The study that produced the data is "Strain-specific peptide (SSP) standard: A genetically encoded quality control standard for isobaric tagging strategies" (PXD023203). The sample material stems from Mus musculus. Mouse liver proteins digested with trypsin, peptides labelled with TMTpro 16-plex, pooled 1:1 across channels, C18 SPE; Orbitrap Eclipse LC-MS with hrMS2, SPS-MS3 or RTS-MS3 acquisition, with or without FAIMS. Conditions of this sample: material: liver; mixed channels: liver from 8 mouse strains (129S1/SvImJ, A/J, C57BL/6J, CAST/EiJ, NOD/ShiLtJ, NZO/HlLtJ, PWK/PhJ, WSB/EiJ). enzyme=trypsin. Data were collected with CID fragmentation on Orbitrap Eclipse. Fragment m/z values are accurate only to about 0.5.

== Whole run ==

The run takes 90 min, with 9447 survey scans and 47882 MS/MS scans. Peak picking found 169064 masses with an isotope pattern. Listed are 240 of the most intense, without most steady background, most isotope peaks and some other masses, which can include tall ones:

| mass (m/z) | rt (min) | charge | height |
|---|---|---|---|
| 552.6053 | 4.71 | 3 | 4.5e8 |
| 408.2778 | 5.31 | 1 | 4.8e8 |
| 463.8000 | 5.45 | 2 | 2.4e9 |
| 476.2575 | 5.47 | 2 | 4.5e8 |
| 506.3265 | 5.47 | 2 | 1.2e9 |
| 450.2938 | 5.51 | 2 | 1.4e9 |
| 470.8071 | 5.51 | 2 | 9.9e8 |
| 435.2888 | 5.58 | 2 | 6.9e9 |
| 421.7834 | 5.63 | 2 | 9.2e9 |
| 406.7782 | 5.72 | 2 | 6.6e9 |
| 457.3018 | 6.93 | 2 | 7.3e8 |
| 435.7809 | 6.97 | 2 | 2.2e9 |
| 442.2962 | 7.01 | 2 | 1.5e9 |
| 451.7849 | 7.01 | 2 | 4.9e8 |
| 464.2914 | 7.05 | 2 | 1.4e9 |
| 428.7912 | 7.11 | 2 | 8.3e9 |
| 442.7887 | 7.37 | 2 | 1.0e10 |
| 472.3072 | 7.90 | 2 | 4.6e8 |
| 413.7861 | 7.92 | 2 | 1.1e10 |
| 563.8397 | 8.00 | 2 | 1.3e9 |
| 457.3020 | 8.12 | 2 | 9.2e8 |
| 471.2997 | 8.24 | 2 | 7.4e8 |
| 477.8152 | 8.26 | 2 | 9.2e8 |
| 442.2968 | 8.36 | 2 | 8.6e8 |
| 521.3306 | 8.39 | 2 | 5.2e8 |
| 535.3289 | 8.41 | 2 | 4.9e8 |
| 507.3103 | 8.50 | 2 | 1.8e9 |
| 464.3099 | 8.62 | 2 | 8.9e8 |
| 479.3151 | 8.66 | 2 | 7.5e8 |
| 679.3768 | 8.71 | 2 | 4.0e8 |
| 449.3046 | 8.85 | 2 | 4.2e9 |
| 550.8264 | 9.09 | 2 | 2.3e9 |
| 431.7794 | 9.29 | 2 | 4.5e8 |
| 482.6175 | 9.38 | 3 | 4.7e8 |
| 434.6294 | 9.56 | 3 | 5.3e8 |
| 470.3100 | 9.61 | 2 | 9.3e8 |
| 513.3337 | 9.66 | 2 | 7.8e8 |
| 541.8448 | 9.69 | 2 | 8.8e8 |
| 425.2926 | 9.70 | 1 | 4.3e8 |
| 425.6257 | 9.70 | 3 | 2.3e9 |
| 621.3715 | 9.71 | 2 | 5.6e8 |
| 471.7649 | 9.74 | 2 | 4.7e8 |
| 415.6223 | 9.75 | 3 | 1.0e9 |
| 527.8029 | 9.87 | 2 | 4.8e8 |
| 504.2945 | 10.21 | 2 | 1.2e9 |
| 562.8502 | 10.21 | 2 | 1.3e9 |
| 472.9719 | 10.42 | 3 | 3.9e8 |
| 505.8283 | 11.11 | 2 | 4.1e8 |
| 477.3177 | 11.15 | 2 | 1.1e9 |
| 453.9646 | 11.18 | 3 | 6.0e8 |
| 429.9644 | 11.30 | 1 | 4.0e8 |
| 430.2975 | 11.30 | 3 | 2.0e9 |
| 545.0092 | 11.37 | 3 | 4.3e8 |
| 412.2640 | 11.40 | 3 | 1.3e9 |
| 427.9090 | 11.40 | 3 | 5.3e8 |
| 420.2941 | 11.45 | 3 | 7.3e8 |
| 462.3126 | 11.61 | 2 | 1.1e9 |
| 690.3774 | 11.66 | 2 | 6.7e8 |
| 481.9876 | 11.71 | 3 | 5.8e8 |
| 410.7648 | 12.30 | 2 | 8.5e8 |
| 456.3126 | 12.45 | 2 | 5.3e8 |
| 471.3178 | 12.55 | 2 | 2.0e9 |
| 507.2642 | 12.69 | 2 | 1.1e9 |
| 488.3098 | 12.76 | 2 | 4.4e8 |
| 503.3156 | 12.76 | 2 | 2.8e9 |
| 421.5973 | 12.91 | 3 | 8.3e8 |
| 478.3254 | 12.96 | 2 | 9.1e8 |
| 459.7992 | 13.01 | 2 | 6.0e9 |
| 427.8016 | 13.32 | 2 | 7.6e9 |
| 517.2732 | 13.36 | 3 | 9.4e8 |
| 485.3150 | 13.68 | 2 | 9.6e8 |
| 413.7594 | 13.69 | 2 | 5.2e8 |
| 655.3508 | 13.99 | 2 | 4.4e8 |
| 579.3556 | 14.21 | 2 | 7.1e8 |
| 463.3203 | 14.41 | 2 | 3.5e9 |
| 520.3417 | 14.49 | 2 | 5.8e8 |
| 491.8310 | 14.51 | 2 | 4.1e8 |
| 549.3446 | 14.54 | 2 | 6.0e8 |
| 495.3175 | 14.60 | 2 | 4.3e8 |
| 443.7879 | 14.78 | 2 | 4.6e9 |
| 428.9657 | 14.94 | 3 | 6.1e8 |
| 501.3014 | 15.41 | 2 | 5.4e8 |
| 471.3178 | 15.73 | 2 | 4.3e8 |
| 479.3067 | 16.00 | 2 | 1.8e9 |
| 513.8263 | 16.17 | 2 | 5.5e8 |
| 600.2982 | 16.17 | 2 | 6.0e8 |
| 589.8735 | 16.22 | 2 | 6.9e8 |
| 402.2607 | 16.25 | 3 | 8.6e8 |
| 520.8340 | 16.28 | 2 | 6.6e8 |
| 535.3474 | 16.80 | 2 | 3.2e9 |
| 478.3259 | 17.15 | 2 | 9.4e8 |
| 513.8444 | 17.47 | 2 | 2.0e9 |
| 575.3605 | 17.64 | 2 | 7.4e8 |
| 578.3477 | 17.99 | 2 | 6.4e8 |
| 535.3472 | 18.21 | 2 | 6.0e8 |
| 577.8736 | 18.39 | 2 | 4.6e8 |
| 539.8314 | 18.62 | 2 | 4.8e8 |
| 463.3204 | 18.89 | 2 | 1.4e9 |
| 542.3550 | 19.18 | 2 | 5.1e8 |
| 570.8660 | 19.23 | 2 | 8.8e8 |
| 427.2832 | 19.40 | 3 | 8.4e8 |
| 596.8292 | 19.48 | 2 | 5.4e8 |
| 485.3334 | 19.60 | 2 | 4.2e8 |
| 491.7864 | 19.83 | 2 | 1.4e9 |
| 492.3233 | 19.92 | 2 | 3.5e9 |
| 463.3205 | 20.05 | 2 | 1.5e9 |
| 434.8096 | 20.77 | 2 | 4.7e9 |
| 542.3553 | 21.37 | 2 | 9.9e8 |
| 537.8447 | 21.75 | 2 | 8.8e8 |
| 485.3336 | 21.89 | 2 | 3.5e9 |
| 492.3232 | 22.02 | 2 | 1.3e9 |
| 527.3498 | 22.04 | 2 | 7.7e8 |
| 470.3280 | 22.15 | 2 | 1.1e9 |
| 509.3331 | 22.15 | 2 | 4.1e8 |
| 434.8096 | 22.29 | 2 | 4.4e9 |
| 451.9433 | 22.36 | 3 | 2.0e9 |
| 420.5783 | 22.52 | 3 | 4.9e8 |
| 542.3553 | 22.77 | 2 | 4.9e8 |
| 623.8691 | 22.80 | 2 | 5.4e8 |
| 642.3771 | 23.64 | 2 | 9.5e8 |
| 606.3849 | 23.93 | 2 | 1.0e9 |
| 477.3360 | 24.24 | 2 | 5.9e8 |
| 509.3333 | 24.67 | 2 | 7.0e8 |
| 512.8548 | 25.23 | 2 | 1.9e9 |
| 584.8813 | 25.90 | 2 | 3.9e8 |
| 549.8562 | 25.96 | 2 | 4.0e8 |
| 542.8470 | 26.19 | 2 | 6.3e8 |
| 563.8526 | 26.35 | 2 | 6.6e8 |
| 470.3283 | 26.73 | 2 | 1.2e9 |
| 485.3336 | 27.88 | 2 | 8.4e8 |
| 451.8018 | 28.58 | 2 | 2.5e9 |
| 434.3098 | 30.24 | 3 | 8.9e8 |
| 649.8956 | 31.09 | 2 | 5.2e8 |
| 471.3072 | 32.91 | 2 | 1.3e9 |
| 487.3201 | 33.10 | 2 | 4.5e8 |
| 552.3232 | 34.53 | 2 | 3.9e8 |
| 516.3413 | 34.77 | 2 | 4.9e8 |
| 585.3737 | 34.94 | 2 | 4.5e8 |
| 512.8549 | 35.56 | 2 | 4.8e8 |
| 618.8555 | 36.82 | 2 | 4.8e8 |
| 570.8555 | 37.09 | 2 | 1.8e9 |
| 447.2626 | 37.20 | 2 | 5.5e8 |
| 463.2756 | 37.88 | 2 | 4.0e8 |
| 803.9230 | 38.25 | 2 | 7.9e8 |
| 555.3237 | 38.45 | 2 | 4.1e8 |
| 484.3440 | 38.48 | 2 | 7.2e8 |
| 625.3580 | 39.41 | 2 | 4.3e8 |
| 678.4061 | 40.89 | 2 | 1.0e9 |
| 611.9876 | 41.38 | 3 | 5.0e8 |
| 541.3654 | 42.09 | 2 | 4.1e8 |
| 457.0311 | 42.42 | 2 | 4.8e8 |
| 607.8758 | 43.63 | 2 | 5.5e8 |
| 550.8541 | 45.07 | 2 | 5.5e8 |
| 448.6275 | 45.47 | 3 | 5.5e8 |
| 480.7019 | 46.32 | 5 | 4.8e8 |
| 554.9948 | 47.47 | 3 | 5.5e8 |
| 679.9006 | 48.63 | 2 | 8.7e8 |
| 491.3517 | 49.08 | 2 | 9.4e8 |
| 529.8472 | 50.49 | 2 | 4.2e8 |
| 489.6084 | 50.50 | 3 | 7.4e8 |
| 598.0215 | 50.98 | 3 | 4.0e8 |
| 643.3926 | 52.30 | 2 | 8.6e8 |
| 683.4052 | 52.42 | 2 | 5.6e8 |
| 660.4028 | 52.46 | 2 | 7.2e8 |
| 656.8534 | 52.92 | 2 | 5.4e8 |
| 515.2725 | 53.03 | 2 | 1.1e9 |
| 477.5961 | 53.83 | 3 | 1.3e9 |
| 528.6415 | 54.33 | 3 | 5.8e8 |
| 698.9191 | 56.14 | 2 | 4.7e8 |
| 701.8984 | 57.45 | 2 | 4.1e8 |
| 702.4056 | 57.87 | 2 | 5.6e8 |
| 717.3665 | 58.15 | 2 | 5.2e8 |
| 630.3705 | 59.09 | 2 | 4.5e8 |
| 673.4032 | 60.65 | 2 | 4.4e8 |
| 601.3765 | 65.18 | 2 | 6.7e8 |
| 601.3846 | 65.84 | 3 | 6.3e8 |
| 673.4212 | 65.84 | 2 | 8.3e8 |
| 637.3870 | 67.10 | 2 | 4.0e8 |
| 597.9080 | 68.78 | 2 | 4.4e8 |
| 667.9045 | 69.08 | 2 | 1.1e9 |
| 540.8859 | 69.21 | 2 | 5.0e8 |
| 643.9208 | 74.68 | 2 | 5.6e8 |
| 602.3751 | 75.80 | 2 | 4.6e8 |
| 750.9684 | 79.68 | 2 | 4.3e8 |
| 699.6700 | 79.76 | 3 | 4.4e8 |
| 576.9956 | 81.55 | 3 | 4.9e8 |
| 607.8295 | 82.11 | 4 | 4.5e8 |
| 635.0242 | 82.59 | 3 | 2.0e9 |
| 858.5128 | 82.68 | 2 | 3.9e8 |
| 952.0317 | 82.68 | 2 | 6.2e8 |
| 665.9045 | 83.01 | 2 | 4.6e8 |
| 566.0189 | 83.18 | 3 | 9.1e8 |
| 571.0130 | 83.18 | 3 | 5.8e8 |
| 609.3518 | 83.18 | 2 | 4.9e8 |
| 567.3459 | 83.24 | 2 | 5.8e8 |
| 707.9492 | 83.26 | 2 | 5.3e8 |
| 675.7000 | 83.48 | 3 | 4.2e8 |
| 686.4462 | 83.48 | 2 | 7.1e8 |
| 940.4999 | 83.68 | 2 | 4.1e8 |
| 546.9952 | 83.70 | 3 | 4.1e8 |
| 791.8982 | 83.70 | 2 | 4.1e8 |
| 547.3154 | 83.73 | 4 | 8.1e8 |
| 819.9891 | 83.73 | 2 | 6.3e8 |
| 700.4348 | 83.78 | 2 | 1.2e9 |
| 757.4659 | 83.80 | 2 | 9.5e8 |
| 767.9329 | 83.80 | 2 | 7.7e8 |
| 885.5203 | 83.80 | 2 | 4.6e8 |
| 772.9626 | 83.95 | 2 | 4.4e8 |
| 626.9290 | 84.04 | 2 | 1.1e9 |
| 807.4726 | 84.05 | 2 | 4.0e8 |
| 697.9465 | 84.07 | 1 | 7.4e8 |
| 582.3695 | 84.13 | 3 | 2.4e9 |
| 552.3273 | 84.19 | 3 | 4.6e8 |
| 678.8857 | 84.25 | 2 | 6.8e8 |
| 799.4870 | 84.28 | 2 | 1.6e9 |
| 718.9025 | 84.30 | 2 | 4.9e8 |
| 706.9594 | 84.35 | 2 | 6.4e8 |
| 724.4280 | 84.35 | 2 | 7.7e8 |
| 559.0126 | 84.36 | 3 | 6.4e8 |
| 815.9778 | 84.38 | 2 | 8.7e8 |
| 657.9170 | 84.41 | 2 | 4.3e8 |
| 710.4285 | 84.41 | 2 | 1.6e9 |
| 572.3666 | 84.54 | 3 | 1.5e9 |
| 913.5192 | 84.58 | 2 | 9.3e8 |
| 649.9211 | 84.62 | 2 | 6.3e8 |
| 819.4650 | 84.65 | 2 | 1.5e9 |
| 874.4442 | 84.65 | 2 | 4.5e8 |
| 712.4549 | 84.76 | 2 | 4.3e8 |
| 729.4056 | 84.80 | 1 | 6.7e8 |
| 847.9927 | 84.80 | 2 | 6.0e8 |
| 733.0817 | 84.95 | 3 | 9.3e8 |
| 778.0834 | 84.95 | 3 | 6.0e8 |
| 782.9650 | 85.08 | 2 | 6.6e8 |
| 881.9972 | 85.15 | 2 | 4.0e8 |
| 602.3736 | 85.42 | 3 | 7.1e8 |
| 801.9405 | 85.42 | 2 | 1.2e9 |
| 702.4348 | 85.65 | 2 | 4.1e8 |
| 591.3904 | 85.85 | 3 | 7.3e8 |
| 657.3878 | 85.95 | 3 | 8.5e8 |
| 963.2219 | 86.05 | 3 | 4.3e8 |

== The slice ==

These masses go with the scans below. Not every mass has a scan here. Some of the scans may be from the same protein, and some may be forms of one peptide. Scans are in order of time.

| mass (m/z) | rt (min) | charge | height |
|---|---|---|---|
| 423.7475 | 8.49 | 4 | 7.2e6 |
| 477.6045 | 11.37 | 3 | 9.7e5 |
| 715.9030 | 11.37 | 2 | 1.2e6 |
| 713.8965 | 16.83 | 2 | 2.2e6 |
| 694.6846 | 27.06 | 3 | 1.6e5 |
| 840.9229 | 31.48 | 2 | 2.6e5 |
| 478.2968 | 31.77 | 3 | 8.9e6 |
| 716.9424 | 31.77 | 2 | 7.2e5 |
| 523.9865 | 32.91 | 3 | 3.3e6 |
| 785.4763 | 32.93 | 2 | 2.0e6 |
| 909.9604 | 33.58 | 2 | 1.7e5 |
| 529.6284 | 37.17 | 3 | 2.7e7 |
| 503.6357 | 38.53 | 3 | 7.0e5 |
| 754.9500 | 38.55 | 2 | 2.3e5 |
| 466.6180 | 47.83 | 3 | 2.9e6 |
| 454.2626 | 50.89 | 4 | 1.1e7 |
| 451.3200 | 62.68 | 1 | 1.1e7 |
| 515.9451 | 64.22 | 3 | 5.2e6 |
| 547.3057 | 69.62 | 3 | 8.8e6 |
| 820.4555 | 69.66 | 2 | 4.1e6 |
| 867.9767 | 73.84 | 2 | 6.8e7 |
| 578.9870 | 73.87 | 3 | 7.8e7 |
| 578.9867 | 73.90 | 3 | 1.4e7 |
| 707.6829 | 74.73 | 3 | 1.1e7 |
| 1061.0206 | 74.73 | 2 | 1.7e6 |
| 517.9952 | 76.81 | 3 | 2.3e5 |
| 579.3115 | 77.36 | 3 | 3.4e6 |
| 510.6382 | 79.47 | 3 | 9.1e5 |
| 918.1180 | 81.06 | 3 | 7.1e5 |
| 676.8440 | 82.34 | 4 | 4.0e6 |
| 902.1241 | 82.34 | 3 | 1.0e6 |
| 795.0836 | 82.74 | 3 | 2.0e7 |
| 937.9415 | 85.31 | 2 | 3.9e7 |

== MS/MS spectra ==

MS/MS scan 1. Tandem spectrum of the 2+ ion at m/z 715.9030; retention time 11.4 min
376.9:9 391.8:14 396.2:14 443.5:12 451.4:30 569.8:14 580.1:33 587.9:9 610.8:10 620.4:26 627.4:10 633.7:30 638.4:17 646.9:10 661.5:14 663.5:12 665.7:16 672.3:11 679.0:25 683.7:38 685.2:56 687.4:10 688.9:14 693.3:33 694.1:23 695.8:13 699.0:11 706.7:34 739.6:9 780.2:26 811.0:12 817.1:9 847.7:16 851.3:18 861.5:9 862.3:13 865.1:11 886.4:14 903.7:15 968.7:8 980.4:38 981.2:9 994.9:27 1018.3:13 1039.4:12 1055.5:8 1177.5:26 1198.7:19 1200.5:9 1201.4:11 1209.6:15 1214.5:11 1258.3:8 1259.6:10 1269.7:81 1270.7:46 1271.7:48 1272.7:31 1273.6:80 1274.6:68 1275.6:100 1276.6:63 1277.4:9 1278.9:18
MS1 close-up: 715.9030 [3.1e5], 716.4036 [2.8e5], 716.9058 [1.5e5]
Possible sequences: {"[+304.2071]-SASTAEEK[+304.2071]": "highly likely, 90%"}
From: cGMP-inhibited 3',5'-cyclic phosphodiesterase 3B (Pde3b, Q61409)
Ions assigned: 451.4 y(1), 580.1 y(2), 780.2 y(4), 1039.4 y(7), 851.3 b(6), 980.4 b(7), 706.7 parent-H2O 2+

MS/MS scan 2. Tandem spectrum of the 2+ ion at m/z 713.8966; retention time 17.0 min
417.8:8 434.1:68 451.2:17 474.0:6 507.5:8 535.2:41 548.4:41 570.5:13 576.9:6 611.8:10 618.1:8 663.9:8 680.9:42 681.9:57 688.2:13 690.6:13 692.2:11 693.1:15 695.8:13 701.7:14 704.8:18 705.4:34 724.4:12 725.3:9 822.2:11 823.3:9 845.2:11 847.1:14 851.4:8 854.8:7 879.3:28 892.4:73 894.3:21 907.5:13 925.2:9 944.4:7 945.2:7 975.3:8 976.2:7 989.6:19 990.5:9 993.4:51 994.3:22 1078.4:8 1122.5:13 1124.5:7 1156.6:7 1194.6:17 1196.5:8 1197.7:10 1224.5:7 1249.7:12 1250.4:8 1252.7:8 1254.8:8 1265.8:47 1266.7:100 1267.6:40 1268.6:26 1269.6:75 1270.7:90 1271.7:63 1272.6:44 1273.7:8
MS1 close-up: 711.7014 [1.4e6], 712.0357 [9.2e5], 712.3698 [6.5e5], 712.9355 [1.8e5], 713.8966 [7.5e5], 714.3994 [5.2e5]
Possible sequences: {"[+304.2071]-ETPSC[+57.0215]PK[+304.2071]": "about even, 60%", "another sequence or form": "about even, 40%"}
Ions assigned: 451.2 y(1), 548.4 y(2), 892.4 y(5), 993.4 y(6), 434.1 b(1), 535.2 b(2), 879.3 b(5), 975.3 y(6)-H2O, 704.8 parent-H2O 2+, 994.3 y(6) isotope

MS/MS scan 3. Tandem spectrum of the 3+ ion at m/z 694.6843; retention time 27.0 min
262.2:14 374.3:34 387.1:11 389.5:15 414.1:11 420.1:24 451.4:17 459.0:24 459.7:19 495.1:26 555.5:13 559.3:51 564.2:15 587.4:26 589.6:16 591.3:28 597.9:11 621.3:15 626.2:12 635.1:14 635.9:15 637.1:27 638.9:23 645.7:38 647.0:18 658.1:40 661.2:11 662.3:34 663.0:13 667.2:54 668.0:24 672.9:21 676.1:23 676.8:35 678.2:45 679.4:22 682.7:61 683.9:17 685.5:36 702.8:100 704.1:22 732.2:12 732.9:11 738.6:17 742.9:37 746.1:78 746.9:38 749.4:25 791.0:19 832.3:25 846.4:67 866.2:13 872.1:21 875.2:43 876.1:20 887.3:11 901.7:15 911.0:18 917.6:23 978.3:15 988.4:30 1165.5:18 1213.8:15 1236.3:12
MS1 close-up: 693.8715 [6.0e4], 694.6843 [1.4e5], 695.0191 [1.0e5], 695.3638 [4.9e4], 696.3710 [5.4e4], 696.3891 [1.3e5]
Possible sequences: {"[+304.2071]-AQTAAVAAEDTASGNSASR": "almost certain, 99%"}
From: 3'-5' exoribonuclease HELZ2 (Helz2, E9QAM5)
Ions assigned: 262.2 y(2), 420.1 y(4), 591.3 y(6), 678.2 y(7), 749.4 y(8), 1165.5 y(12), 1236.3 y(13), 846.4 b(6), 917.6 b(7), 988.4 b(8), 559.3 b(9) 2+, 667.2 b(11) 2+, 702.8 b(12) 2+, 746.1 b(13) 2+, 875.2 b(16) 2+, 911.0 b(17) 2+, 661.2 y(7)-NH3, 732.2 y(8)-NH3, 587.4 b(3)-H2O, 832.3 b(15) 2+ or y(9)-H2O, 679.4 y(7) isotope

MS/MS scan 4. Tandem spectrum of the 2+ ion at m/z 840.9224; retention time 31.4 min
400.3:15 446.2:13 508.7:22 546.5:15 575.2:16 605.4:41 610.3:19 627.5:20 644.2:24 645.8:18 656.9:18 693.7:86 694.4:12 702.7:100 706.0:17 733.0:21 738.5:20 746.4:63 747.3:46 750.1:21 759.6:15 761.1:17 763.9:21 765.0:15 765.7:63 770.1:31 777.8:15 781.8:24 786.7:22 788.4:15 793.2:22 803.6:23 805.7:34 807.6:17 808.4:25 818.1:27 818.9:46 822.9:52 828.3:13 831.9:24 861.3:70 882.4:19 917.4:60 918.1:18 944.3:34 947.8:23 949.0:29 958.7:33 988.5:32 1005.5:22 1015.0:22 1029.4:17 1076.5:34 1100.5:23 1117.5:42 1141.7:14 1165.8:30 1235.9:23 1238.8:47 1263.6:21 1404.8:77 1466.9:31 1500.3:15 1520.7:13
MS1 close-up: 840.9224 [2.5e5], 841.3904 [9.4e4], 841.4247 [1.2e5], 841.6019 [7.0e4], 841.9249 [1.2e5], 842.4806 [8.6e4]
Possible sequences: {"[+304.2071]-AQTAAVAAEDTASGN": "almost certain, 99%"}
From: 3'-5' exoribonuclease HELZ2 (Helz2, E9QAM5)
Ions assigned: 1005.5 y(11), 1076.5 y(12), 605.4 b(3), 988.5 b(8), 1117.5 b(9), 1404.8 b(12), 828.3 b(6)-H2O, 1100.5 b(9)-NH3, 917.4 b(7) or y(10)-NH3, 831.9 parent-H2O 2+

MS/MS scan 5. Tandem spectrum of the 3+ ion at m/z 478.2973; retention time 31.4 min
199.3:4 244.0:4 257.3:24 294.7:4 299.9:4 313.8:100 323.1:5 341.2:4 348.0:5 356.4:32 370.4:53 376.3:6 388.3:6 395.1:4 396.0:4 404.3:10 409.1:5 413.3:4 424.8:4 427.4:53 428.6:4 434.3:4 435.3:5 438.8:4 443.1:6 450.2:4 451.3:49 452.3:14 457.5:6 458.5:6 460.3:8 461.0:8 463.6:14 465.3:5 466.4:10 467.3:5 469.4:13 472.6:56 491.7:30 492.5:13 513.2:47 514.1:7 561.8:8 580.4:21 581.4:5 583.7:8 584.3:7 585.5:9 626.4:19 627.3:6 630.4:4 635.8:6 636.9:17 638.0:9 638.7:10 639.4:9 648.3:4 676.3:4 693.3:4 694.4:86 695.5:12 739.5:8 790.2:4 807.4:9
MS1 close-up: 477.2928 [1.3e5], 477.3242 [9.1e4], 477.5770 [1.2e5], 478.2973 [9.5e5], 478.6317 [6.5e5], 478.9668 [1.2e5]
Possible sequences: {"[+304.2071]-AHLINEK[+304.2071]": "almost certain, 99%"}
From: Major urinary protein 11 (Mup11, P04938) (or a close relative)
Ions assigned: 451.3 y(1), 580.4 y(2), 694.4 y(3), 807.4 y(4), 404.3 y(4) 2+, 376.3 b(1), 513.2 b(2), 257.3 b(2) 2+, 626.4 b(3), 313.8 b(3) 2+, 739.5 b(4), 370.4 b(4) 2+, 427.4 b(5) 2+, 491.7 b(6) 2+, 434.3 y(1)-NH3, 472.6 parent-H2O 3+, 452.3 y(1) isotope, 514.1 b(2) isotope, 581.4 y(2) isotope, 627.3 b(3) isotope, 695.5 y(3) isotope

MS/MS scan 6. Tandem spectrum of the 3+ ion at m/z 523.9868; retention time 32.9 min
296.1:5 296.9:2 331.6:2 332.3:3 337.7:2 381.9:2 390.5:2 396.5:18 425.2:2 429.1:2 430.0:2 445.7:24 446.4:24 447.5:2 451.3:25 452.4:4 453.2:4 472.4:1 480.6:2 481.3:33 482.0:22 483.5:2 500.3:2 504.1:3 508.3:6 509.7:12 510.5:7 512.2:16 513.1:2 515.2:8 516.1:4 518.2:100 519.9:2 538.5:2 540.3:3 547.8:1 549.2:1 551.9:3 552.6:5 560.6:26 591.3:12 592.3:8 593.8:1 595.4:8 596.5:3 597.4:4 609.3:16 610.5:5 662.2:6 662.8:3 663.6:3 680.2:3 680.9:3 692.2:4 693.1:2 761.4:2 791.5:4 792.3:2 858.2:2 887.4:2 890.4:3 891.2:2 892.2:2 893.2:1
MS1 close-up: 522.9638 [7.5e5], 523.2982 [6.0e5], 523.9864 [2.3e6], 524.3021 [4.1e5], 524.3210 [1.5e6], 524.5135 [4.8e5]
Possible sequences: {"[+304.2071]-ATSQVVAGTK[+304.2071]": "almost certain, 99%"}
From: Kininogen-1 (Kng1, O08677)
Ions assigned: 451.3 y(1), 609.3 y(3), 791.5 b(5), 396.5 b(5) 2+, 445.7 b(6) 2+, 481.3 b(7) 2+, 509.7 b(8) 2+, 560.6 b(9) 2+, 591.3 y(3)-H2O, 518.2 parent-H2O 3+, 452.4 y(1) isotope, 610.5 y(3) isotope, 792.3 b(5) isotope

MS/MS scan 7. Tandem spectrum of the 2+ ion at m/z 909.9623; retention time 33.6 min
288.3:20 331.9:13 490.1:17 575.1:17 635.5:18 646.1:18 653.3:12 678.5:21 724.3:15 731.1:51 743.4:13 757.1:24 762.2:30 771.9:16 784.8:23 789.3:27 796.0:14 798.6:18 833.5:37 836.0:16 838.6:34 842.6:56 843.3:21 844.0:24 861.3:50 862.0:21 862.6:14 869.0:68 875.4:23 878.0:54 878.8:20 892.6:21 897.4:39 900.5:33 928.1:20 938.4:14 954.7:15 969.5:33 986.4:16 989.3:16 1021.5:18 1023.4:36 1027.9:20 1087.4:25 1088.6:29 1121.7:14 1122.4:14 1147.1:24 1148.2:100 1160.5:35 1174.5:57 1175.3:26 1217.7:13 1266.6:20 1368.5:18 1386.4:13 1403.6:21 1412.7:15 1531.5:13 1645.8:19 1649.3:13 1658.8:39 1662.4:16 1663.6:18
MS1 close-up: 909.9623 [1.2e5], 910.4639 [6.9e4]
Possible sequences: {"[+304.2071]-QGIETPEDQNDLR": "about even, 45%", "another sequence or form": "about even, 55%"}
From: Splicing factor 1 (Sf1, Q64213), if the peptide is right
Ions assigned: 288.3 y(2), 986.4 y(8), 1087.4 y(9), 1386.4 y(12), 490.1 b(2), 833.5 b(5), 1174.5 b(8), 1531.5 b(11), 575.1 a(3), 900.5 parent-H2O 2+

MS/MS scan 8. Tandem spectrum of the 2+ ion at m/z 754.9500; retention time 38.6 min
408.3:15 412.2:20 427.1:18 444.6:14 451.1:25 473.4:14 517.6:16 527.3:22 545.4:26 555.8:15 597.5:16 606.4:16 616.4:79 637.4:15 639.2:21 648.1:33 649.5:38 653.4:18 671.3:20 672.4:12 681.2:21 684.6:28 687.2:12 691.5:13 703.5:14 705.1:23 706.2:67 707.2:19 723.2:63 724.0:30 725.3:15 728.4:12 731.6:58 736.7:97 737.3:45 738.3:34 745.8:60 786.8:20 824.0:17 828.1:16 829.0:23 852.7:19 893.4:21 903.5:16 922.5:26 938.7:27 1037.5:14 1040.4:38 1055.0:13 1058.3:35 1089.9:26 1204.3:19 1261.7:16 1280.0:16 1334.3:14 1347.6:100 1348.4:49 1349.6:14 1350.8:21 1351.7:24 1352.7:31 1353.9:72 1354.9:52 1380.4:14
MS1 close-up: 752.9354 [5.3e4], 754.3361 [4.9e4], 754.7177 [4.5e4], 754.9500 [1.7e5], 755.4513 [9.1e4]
Possible sequences: {"[+304.2071]-S[+27.9949]PVAVQGSK[+304.2071]": "highly likely, 90%"}
From: Delta(3,5)-Delta(2,4)-dienoyl-CoA isomerase, mitochondrial (Ech1, O35459)
Ions assigned: 451.1 y(1), 723.2 y(4), 893.4 y(6), 545.4 y(8) 2+, 616.4 b(3), 687.2 b(4), 1058.3 b(8), 1040.4 b(8)-H2O, 745.8 parent-H2O 2+, 724.0 y(4) isotope

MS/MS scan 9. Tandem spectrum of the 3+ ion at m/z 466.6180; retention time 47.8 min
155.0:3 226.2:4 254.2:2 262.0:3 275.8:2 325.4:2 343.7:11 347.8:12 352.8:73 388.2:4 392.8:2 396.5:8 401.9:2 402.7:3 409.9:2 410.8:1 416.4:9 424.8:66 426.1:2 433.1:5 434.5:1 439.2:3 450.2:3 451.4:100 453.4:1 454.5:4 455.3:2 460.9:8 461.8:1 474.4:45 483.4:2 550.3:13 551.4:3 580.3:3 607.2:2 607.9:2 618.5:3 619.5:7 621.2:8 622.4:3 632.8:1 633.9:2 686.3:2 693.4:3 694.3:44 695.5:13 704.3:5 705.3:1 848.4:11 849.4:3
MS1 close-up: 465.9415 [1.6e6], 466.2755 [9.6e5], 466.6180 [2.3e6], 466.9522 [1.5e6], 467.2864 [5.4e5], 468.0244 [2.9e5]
Possible sequences: {"[+304.2071]-QFNPGVK[+304.2071]": "almost certain, 99%"}
From: Kininogen-1 (Kng1, O08677)
Ions assigned: 451.4 y(1), 226.2 y(1) 2+, 550.3 y(2), 704.3 y(4), 352.8 y(4) 2+, 483.4 y(6) 2+, 433.1 b(1), 580.3 b(2), 694.3 b(3), 347.8 b(3) 2+, 396.5 b(4) 2+, 848.4 b(5), 424.8 b(5) 2+, 474.4 b(6) 2+, 343.7 y(4)-H2O 2+, 551.4 y(2) isotope, 705.3 y(4) isotope, 849.4 b(5) isotope

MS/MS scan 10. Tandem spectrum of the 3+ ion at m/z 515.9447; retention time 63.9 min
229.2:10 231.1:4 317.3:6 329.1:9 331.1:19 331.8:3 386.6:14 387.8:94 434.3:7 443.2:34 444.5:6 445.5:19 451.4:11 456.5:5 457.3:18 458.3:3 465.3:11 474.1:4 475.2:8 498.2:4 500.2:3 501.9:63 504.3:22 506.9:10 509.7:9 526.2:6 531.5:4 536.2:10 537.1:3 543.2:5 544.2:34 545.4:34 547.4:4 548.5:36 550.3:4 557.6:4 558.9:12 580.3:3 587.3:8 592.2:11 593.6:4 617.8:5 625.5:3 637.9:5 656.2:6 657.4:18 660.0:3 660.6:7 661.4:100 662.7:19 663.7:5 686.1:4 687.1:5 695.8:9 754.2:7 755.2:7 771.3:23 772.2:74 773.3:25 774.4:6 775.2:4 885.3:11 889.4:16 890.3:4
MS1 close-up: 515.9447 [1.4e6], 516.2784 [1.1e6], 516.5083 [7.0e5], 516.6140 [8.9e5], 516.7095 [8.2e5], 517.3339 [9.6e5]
Possible sequences: {"[+304.2071]-ENIIDLSNAN[-17.0265]R": "about even, 45%", "[+304.2071]-ENIIDLSN[-17.0265]ANR": "less likely, 25%", "another sequence or form": "less likely, 30%"}
These differ only in where the modification sits.
From: Major urinary protein 11 (Mup11, P04938) (or a close relative), if the peptide is right
Ions assigned (first sequence): 457.3 y(4), 229.2 y(4) 2+, 544.2 y(5), 657.4 y(6), 329.1 y(6) 2+, 772.2 y(7), 386.6 y(7) 2+, 885.3 y(8), 443.2 y(8) 2+, 661.4 b(3), 387.8 b(4) 2+, 889.4 b(5), 445.5 b(5) 2+, 501.9 b(6) 2+, 545.4 b(7) 2+, 637.9 b(9) 2+, 548.5 b(2) or y(10)-NH3 2+, 458.3 y(4) isotope, 773.3 y(7) isotope, 890.3 b(5) isotope

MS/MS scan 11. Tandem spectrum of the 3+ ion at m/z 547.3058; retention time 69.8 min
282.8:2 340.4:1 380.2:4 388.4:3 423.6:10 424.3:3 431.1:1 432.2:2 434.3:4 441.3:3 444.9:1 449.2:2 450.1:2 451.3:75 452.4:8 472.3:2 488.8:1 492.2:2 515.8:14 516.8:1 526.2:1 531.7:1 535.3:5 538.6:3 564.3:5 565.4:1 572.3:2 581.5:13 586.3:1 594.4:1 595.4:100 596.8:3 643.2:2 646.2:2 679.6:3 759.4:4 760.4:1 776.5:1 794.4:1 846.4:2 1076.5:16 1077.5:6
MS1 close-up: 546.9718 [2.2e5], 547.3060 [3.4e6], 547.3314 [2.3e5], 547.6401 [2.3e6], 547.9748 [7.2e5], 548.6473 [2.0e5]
Possible sequences: {"[+304.2071]-EPDLSS[+27.9949]DIK[+304.2071]": "highly likely, 90%"}
From: Major urinary protein 11 (Mup11, P04938) (or a close relative)
Ions assigned: 451.3 y(1), 564.3 y(2), 282.8 y(2) 2+, 794.4 y(4), 441.3 y(5) 2+, 646.2 b(3), 759.4 b(4), 380.2 b(4) 2+, 846.4 b(5), 423.6 b(5) 2+, 1076.5 b(7), 595.4 b(8) 2+, 472.3 b(6)-H2O 2+, 452.4 y(1) isotope, 565.4 y(2) isotope, 760.4 b(4) isotope, 1077.5 b(7) isotope

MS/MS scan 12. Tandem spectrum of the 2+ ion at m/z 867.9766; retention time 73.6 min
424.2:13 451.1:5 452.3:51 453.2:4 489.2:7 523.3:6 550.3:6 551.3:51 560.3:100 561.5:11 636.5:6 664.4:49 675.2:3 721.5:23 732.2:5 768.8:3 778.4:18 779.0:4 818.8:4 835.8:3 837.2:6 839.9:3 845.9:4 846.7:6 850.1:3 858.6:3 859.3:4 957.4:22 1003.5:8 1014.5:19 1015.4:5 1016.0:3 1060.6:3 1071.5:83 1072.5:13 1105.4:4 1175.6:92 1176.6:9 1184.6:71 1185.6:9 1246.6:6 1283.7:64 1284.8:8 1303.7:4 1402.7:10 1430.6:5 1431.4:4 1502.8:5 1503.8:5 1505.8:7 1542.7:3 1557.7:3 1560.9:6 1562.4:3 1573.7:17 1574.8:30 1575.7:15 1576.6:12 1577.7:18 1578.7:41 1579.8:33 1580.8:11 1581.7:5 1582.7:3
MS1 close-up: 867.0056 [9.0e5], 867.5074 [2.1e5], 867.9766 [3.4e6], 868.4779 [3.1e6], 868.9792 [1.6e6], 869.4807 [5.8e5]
Possible sequences: {"[+304.2071]-FVIGGPQGDAGVTGR": "almost certain, 99%"}
From: S-adenosylmethionine synthase isoform type-1 (Mat1a, Q91X83)
Ions assigned: 489.2 y(5), 560.3 y(6), 675.2 y(7), 732.2 y(8), 957.4 y(10), 1014.5 y(11), 1071.5 y(12), 1184.6 y(13), 1283.7 y(14), 452.3 b(1), 551.3 b(2), 664.4 b(3), 721.5 b(4), 778.4 b(5), 1003.5 b(7), 1060.6 b(8), 1175.6 b(9), 1246.6 b(10), 1303.7 b(11), 1402.7 b(12), 1503.8 b(13), 1560.9 b(14), 424.2 a(1), 523.3 a(2), 636.5 a(3), 453.2 b(1) isotope, 1015.4 y(11) isotope, 1072.5 y(12) isotope, 1176.6 b(9) isotope, 1185.6 y(13) isotope, 1284.8 y(14) isotope

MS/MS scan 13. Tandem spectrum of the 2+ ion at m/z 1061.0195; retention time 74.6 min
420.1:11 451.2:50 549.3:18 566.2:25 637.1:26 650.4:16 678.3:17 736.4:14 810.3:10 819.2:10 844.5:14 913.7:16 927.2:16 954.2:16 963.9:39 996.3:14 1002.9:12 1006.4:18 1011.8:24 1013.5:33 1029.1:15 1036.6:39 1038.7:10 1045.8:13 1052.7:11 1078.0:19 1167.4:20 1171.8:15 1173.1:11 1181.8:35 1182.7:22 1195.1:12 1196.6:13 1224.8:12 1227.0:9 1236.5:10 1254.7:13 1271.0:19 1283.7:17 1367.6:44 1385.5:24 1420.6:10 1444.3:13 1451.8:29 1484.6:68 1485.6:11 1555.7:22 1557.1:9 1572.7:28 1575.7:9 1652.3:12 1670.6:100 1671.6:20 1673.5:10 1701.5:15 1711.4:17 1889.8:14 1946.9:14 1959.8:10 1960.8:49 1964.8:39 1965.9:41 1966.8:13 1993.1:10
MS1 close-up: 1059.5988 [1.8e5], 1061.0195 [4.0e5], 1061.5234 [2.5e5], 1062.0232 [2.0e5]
Possible sequences: {"[+304.2071]-DEEC[+57.0215]SELSMVADK[+304.2071]": "almost certain, 99%"}
From: Major urinary protein 11 (Mup11, P04938) (or a close relative)
Ions assigned: 451.2 y(1), 566.2 y(2), 637.1 y(3), 736.4 y(4), 954.2 y(6), 1196.6 y(8), 1283.7 y(9), 1572.7 y(11), 1701.5 y(12), 420.1 b(1), 678.3 b(3), 1167.4 b(7), 1254.7 b(8), 1385.5 b(9), 1484.6 b(10), 1670.6 b(12), 1236.5 b(8)-H2O, 1367.6 b(9)-H2O, 650.4 a(3), 810.3 a(4), 549.3 b(2) or y(2)-NH3, 1555.7 b(11) or y(11)-NH3, 1485.6 b(10) isotope, 1671.6 b(12) isotope

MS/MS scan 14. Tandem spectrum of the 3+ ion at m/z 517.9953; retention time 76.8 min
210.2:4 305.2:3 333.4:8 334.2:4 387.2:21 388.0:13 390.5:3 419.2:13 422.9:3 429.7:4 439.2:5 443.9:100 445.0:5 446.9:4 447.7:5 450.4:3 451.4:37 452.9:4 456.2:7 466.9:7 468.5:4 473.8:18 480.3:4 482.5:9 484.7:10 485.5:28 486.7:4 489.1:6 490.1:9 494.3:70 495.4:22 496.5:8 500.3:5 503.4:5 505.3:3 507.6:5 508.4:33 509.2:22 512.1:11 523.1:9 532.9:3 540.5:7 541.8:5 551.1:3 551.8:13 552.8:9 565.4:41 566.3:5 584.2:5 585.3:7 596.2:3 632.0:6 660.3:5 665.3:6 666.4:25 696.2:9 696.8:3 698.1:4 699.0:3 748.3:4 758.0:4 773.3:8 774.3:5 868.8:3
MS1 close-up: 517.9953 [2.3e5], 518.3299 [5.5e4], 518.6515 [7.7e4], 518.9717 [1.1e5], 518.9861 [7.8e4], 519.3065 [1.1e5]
Possible sequences: {"[+304.2071]-NGALLITGGK[+304.2071]": "almost certain, 99%"}
From: Peroxisomal ATPase PEX1 (Pex1, Q5BL07)
Ions assigned: 451.4 y(1), 508.4 y(2), 565.4 y(3), 666.4 y(4), 446.9 y(6) 2+, 503.4 y(7) 2+, 419.2 b(1), 660.3 b(4), 387.2 b(5) 2+, 443.9 b(6) 2+, 494.3 b(7) 2+, 523.1 b(8) 2+, 485.5 b(7)-H2O 2+, 512.1 parent-H2O 3+, 566.3 y(3) isotope

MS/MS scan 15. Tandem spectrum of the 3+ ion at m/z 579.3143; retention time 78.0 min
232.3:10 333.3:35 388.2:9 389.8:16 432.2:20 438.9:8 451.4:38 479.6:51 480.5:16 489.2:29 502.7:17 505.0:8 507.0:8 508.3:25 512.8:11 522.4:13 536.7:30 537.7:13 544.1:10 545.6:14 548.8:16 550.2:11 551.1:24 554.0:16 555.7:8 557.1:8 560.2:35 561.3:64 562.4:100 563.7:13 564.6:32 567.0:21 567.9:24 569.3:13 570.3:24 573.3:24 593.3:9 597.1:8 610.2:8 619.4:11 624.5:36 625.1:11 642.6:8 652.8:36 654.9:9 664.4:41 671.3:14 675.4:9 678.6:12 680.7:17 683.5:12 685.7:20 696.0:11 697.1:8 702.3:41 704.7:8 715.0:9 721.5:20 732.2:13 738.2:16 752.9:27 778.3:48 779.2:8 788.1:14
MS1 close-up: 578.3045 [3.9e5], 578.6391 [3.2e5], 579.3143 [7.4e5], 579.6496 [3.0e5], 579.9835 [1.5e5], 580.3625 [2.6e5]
Against scan 12, this peptide measures about 0.98 Da heavier. Shared peaks include scan 12's b(3), b(4), b(5), y(5), y(6), y(7) and y(8).
Possible sequences: {"[+304.2071]-FVIGGPQ[+0.9840]GDAGVTGR": "highly likely, 95%"}
From: S-adenosylmethionine synthase isoform type-1 (Mat1a, Q91X83)
Ions assigned: 232.3 y(2), 333.3 y(3), 432.2 y(4), 489.2 y(5), 560.2 y(6), 675.4 y(7), 732.2 y(8), 479.6 y(10) 2+, 508.3 y(11) 2+, 536.7 y(12) 2+, 593.3 y(13) 2+, 642.6 y(14) 2+, 664.4 b(3), 721.5 b(4), 778.3 b(5), 502.7 b(7) 2+, 624.5 b(10) 2+, 652.8 b(11) 2+, 702.3 b(12) 2+, 752.9 b(13) 2+, 779.2 b(5) isotope

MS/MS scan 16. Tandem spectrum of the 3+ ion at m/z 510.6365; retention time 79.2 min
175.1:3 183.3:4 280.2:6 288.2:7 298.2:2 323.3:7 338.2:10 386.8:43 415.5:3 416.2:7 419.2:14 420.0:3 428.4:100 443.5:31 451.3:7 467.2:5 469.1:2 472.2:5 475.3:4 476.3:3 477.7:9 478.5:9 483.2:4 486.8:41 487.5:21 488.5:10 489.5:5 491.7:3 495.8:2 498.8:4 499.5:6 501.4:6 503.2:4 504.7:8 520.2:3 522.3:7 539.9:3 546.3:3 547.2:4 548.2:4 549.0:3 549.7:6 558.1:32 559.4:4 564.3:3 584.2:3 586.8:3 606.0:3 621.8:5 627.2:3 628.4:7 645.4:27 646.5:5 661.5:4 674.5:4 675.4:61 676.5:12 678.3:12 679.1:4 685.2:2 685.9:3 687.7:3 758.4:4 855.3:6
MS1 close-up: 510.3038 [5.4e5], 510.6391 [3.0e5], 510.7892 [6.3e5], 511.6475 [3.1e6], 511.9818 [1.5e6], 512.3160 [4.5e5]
Possible sequences: {"[+304.2071]-ALGEPLSAAQLR": "almost certain, 99%"}
From: Cholinephosphotransferase 1 (Chpt1, Q8C025)
Ions assigned: 175.1 y(1), 288.2 y(2), 416.2 y(3), 645.4 y(6), 758.4 y(7), 855.3 y(8), 428.4 y(8) 2+, 546.3 b(3), 675.4 b(4), 338.2 b(4) 2+, 386.8 b(5) 2+, 443.5 b(6) 2+, 486.8 b(7) 2+, 678.3 b(11) 2+, 419.2 y(8)-H2O 2+, 477.7 b(7)-H2O 2+, 558.1 y(5) or b(9) 2+, 646.5 y(6) isotope, 676.5 b(4) isotope

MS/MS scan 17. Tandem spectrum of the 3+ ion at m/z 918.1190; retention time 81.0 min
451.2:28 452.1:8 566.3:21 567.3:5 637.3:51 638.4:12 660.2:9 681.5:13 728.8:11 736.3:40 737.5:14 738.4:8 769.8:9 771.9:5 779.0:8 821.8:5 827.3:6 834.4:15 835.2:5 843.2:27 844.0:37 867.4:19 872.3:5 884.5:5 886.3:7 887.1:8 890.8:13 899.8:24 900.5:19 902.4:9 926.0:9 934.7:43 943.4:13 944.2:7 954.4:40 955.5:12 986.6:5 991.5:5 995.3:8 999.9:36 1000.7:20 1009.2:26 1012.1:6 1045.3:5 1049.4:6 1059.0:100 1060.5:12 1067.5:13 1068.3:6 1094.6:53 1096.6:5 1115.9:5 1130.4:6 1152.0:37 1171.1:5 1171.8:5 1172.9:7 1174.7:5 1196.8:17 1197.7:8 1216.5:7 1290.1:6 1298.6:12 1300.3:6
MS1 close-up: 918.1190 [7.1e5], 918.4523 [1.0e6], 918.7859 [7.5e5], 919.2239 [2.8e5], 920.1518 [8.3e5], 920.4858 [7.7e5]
Relative to scan 13, the neutral mass is about 631.31 Da heavier. Shared peaks include that scan's y(1), y(2), y(3), y(4) and y(6).
Possible sequences: {"[+304.2071]-FHTVRDEEC[+47.9847]SELSMVADK[+304.2071]": "highly likely, 85%", "another sequence or form": "less likely, 15%"}
From: Major urinary protein 11 (Mup11, P04938) (or a close relative)
Ions assigned: 451.2 y(1), 566.3 y(2), 637.3 y(3), 736.3 y(4), 867.4 y(5), 954.4 y(6), 1067.5 y(7), 1060.5 b(6), 660.2 b(8) 2+, 779.0 b(10) 2+, 843.2 b(11) 2+, 899.8 b(12) 2+, 943.4 b(13) 2+, 1009.2 b(14) 2+, 1059.0 b(15) 2+, 1152.0 b(17) 2+, 769.8 b(10)-H2O 2+, 834.4 b(11)-H2O 2+, 999.9 b(14)-H2O 2+, 567.3 y(2) isotope, 638.4 y(3) isotope, 955.5 y(6) isotope, 1068.3 y(7) isotope

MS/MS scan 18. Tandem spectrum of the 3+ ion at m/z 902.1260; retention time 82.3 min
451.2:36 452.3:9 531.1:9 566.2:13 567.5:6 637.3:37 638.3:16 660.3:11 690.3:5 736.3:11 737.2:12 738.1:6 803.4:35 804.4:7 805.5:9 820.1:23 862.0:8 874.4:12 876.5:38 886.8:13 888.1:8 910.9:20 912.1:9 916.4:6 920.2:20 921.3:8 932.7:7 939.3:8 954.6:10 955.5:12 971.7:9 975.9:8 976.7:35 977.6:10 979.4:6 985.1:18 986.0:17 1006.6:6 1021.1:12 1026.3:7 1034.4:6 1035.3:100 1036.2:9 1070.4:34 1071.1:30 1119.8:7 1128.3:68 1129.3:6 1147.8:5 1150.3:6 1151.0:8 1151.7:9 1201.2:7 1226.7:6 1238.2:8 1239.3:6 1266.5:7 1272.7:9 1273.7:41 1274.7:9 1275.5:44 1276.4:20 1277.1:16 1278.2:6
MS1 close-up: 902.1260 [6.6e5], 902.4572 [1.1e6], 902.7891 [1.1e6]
Against scan 17, the neutral mass is about 47.98 Da lighter. Shared peaks include that scan's y(1), y(2), y(3), y(4) and y(6). Shifted by that mass, divided by the ion's charge: that scan's b(14) 2+ to 985.1.
Possible sequences: {"[+304.2071]-FHTVRDEECSELSMVADK[+304.2071]": "almost certain, 99%"}
From: Major urinary protein 11 (Mup11, P04938) (or a close relative)
Ions assigned: 451.2 y(1), 566.2 y(2), 637.3 y(3), 736.3 y(4), 954.6 y(6), 690.3 b(3), 985.1 b(14) 2+, 1034.4 b(15) 2+, 1070.4 b(16) 2+, 1266.5 y(9)-NH3, 975.9 b(14)-H2O 2+, 638.3 y(3) isotope

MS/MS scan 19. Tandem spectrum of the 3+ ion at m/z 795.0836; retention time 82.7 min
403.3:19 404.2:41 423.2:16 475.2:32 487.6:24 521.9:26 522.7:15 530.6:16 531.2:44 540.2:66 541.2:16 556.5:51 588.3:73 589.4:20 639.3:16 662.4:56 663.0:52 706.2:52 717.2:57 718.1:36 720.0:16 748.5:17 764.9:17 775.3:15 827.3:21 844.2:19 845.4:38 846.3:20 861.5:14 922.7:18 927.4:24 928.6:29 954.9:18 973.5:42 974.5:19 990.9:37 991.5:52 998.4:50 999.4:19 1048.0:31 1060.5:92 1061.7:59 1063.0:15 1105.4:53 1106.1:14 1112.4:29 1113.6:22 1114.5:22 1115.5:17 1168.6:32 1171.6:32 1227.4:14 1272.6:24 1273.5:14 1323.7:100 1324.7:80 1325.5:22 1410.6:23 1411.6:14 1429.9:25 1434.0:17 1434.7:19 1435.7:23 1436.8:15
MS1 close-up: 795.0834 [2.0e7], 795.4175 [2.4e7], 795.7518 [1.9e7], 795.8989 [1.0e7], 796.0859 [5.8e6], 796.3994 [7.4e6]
Possible sequences: {"[+304.2071]-VALEQQSPDIAQC[+57.0215]VHLDR": "almost certain, 99%"}
From: S-adenosylmethionine synthase isoform type-1 (Mat1a, Q91X83)
Ions assigned: 403.3 y(3), 540.2 y(4), 639.3 y(5), 927.4 y(7), 998.4 y(8), 662.4 y(11) 2+, 1410.6 y(12), 706.2 y(12) 2+, 954.9 y(16) 2+, 404.2 b(1), 475.2 b(2), 588.3 b(3), 717.2 b(4), 845.4 b(5), 973.5 b(6), 1060.5 b(7), 1272.6 b(9), 922.7 b(14) 2+, 1048.0 b(16) 2+, 1105.4 b(17) 2+, 827.3 b(5)-H2O, 720.0 b(11)-H2O 2+, 556.5 y(9) 2+ or y(14) 3+, 990.9 b(15) 2+ or y(17) 2+, 541.2 y(4) isotope, 589.4 b(3) isotope, 846.3 b(5) isotope, 974.5 b(6) isotope, 999.4 y(8) isotope, 1061.7 b(7) isotope, 1273.5 b(9) isotope, 1411.6 y(12) isotope

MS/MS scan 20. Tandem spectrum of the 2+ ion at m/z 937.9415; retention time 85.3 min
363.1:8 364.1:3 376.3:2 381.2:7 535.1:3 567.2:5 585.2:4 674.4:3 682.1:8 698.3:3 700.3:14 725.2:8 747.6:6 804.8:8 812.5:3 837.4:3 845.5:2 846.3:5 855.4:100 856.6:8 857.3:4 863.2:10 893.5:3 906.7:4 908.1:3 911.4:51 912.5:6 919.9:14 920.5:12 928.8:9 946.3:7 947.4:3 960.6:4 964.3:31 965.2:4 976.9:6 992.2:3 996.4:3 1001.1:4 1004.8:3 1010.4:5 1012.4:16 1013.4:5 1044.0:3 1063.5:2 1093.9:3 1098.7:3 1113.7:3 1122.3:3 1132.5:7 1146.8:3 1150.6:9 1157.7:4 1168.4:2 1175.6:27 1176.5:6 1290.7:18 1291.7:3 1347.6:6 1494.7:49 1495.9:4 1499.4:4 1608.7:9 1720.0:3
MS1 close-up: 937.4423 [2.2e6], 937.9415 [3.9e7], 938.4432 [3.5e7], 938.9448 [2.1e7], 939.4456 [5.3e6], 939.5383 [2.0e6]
Possible sequences: {"[+304.2071]-AGEYSVTYDGFNTF": "almost certain, 99%"}
From: Major urinary protein 11 (Mup11, P04938) (or a close relative)
Ions assigned: 381.2 y(3), 585.2 y(5), 700.3 y(6), 863.2 y(7), 964.3 y(8), 1063.5 y(9), 1150.6 y(10), 1499.4 y(13), 376.3 b(1), 725.2 b(4), 812.5 b(5), 911.4 b(6), 1012.4 b(7), 1175.6 b(8), 1290.7 b(9), 1347.6 b(10), 1494.7 b(11), 1608.7 b(12), 363.1 y(3)-H2O, 567.2 y(5)-H2O, 682.1 y(6)-H2O, 846.3 y(7)-NH3, 946.3 y(8)-H2O, 1132.5 y(10)-H2O, 893.5 b(6)-H2O, 1157.7 b(8)-H2O, 928.8 parent-H2O 2+, 912.5 b(6) isotope, 965.2 y(8) isotope, 1013.4 b(7) isotope, 1176.5 b(8) isotope, 1291.7 b(9) isotope

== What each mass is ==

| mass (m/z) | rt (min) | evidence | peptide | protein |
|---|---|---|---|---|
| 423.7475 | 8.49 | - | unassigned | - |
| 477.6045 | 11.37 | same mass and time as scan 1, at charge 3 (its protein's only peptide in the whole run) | [+304.2071]-SASTAEEK[+304.2071] | Pde3b (rests on one peptide) |
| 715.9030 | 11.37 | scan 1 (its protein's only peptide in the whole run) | [+304.2071]-SASTAEEK[+304.2071] | Pde3b (rests on one peptide) |
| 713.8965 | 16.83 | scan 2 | [+304.2071]-ETPSC[+57.0215]PK[+304.2071] (uncertain) | - |
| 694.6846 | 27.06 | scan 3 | [+304.2071]-AQTAAVAAEDTASGNSASR | Helz2 |
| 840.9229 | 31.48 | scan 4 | [+304.2071]-AQTAAVAAEDTASGN | Helz2 |
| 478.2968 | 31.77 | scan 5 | [+304.2071]-AHLINEK[+304.2071] | Mup11 (or a close relative) |
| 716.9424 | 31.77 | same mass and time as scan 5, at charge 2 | [+304.2071]-AHLINEK[+304.2071] | Mup11 (or a close relative) |
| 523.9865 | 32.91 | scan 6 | [+304.2071]-ATSQVVAGTK[+304.2071] | Kng1 |
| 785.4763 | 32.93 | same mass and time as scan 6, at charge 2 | [+304.2071]-ATSQVVAGTK[+304.2071] | Kng1 |
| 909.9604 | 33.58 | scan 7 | [+304.2071]-QGIETPEDQNDLR (only a guess) | Sf1, if the peptide is right |
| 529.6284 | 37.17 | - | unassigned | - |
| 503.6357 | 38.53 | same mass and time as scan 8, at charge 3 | [+304.2071]-S[+27.9949]PVAVQGSK[+304.2071] | Ech1 |
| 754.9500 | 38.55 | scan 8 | [+304.2071]-S[+27.9949]PVAVQGSK[+304.2071] | Ech1 |
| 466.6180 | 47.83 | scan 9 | [+304.2071]-QFNPGVK[+304.2071] | Kng1 |
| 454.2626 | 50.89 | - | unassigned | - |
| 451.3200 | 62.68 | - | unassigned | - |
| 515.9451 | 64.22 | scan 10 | [+304.2071]-ENIIDLSNAN[-17.0265]R (only a guess) | Mup11 (or a close relative), if the peptide is right |
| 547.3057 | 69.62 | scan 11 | [+304.2071]-EPDLSS[+27.9949]DIK[+304.2071] | Mup11 (or a close relative) |
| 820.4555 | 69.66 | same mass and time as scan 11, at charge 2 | [+304.2071]-EPDLSS[+27.9949]DIK[+304.2071] | Mup11 (or a close relative) |
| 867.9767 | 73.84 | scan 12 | [+304.2071]-FVIGGPQGDAGVTGR | Mat1a |
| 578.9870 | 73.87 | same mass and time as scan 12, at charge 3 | [+304.2071]-FVIGGPQGDAGVTGR | Mat1a |
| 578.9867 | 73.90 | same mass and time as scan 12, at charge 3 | [+304.2071]-FVIGGPQGDAGVTGR | Mat1a |
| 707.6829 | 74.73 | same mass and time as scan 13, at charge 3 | [+304.2071]-DEEC[+57.0215]SELSMVADK[+304.2071] | Mup11 (or a close relative) |
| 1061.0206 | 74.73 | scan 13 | [+304.2071]-DEEC[+57.0215]SELSMVADK[+304.2071] | Mup11 (or a close relative) |
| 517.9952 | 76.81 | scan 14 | [+304.2071]-NGALLITGGK[+304.2071] | Pex1 |
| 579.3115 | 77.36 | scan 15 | [+304.2071]-FVIGGPQ[+0.9840]GDAGVTGR | Mat1a |
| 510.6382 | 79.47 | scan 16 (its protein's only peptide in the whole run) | [+304.2071]-ALGEPLSAAQLR | Chpt1 (rests on one peptide) |
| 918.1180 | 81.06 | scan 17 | [+304.2071]-FHTVRDEEC[+47.9847]SELSMVADK[+304.2071] | Mup11 (or a close relative) |
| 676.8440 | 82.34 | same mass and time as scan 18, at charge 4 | [+304.2071]-FHTVRDEECSELSMVADK[+304.2071] | Mup11 (or a close relative) |
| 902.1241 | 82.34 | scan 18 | [+304.2071]-FHTVRDEECSELSMVADK[+304.2071] | Mup11 (or a close relative) |
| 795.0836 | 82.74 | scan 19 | [+304.2071]-VALEQQSPDIAQC[+57.0215]VHLDR | Mat1a |
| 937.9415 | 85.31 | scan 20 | [+304.2071]-AGEYSVTYDGFNTF | Mup11 (or a close relative) |

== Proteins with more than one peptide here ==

- Scans 3 and 4: 2 peptides of 3'-5' exoribonuclease HELZ2 (Helz2, E9QAM5). These scans cover residues 1252-1270 of its 2947 residues.
- Scans 5, 11, 13, 17, 18 and 20: 5 peptides of Major urinary protein 11 (Mup11, P04938). These scans cover residues 75-92, 96-109, 122-128 and 142-150 of its 181 residues. Each could also come from a close relative. Scan 10 may belong here too.
- Scans 6 and 9: 2 peptides of Kininogen-1 (Kng1, O08677). These scans cover residues 43-49 and 306-315 of its 661 residues.
- Scans 12, 15 and 19: 2 peptides of S-adenosylmethionine synthase isoform type-1 (Mat1a, Q91X83). These scans cover residues 109-126 and 251-265 of its 396 residues.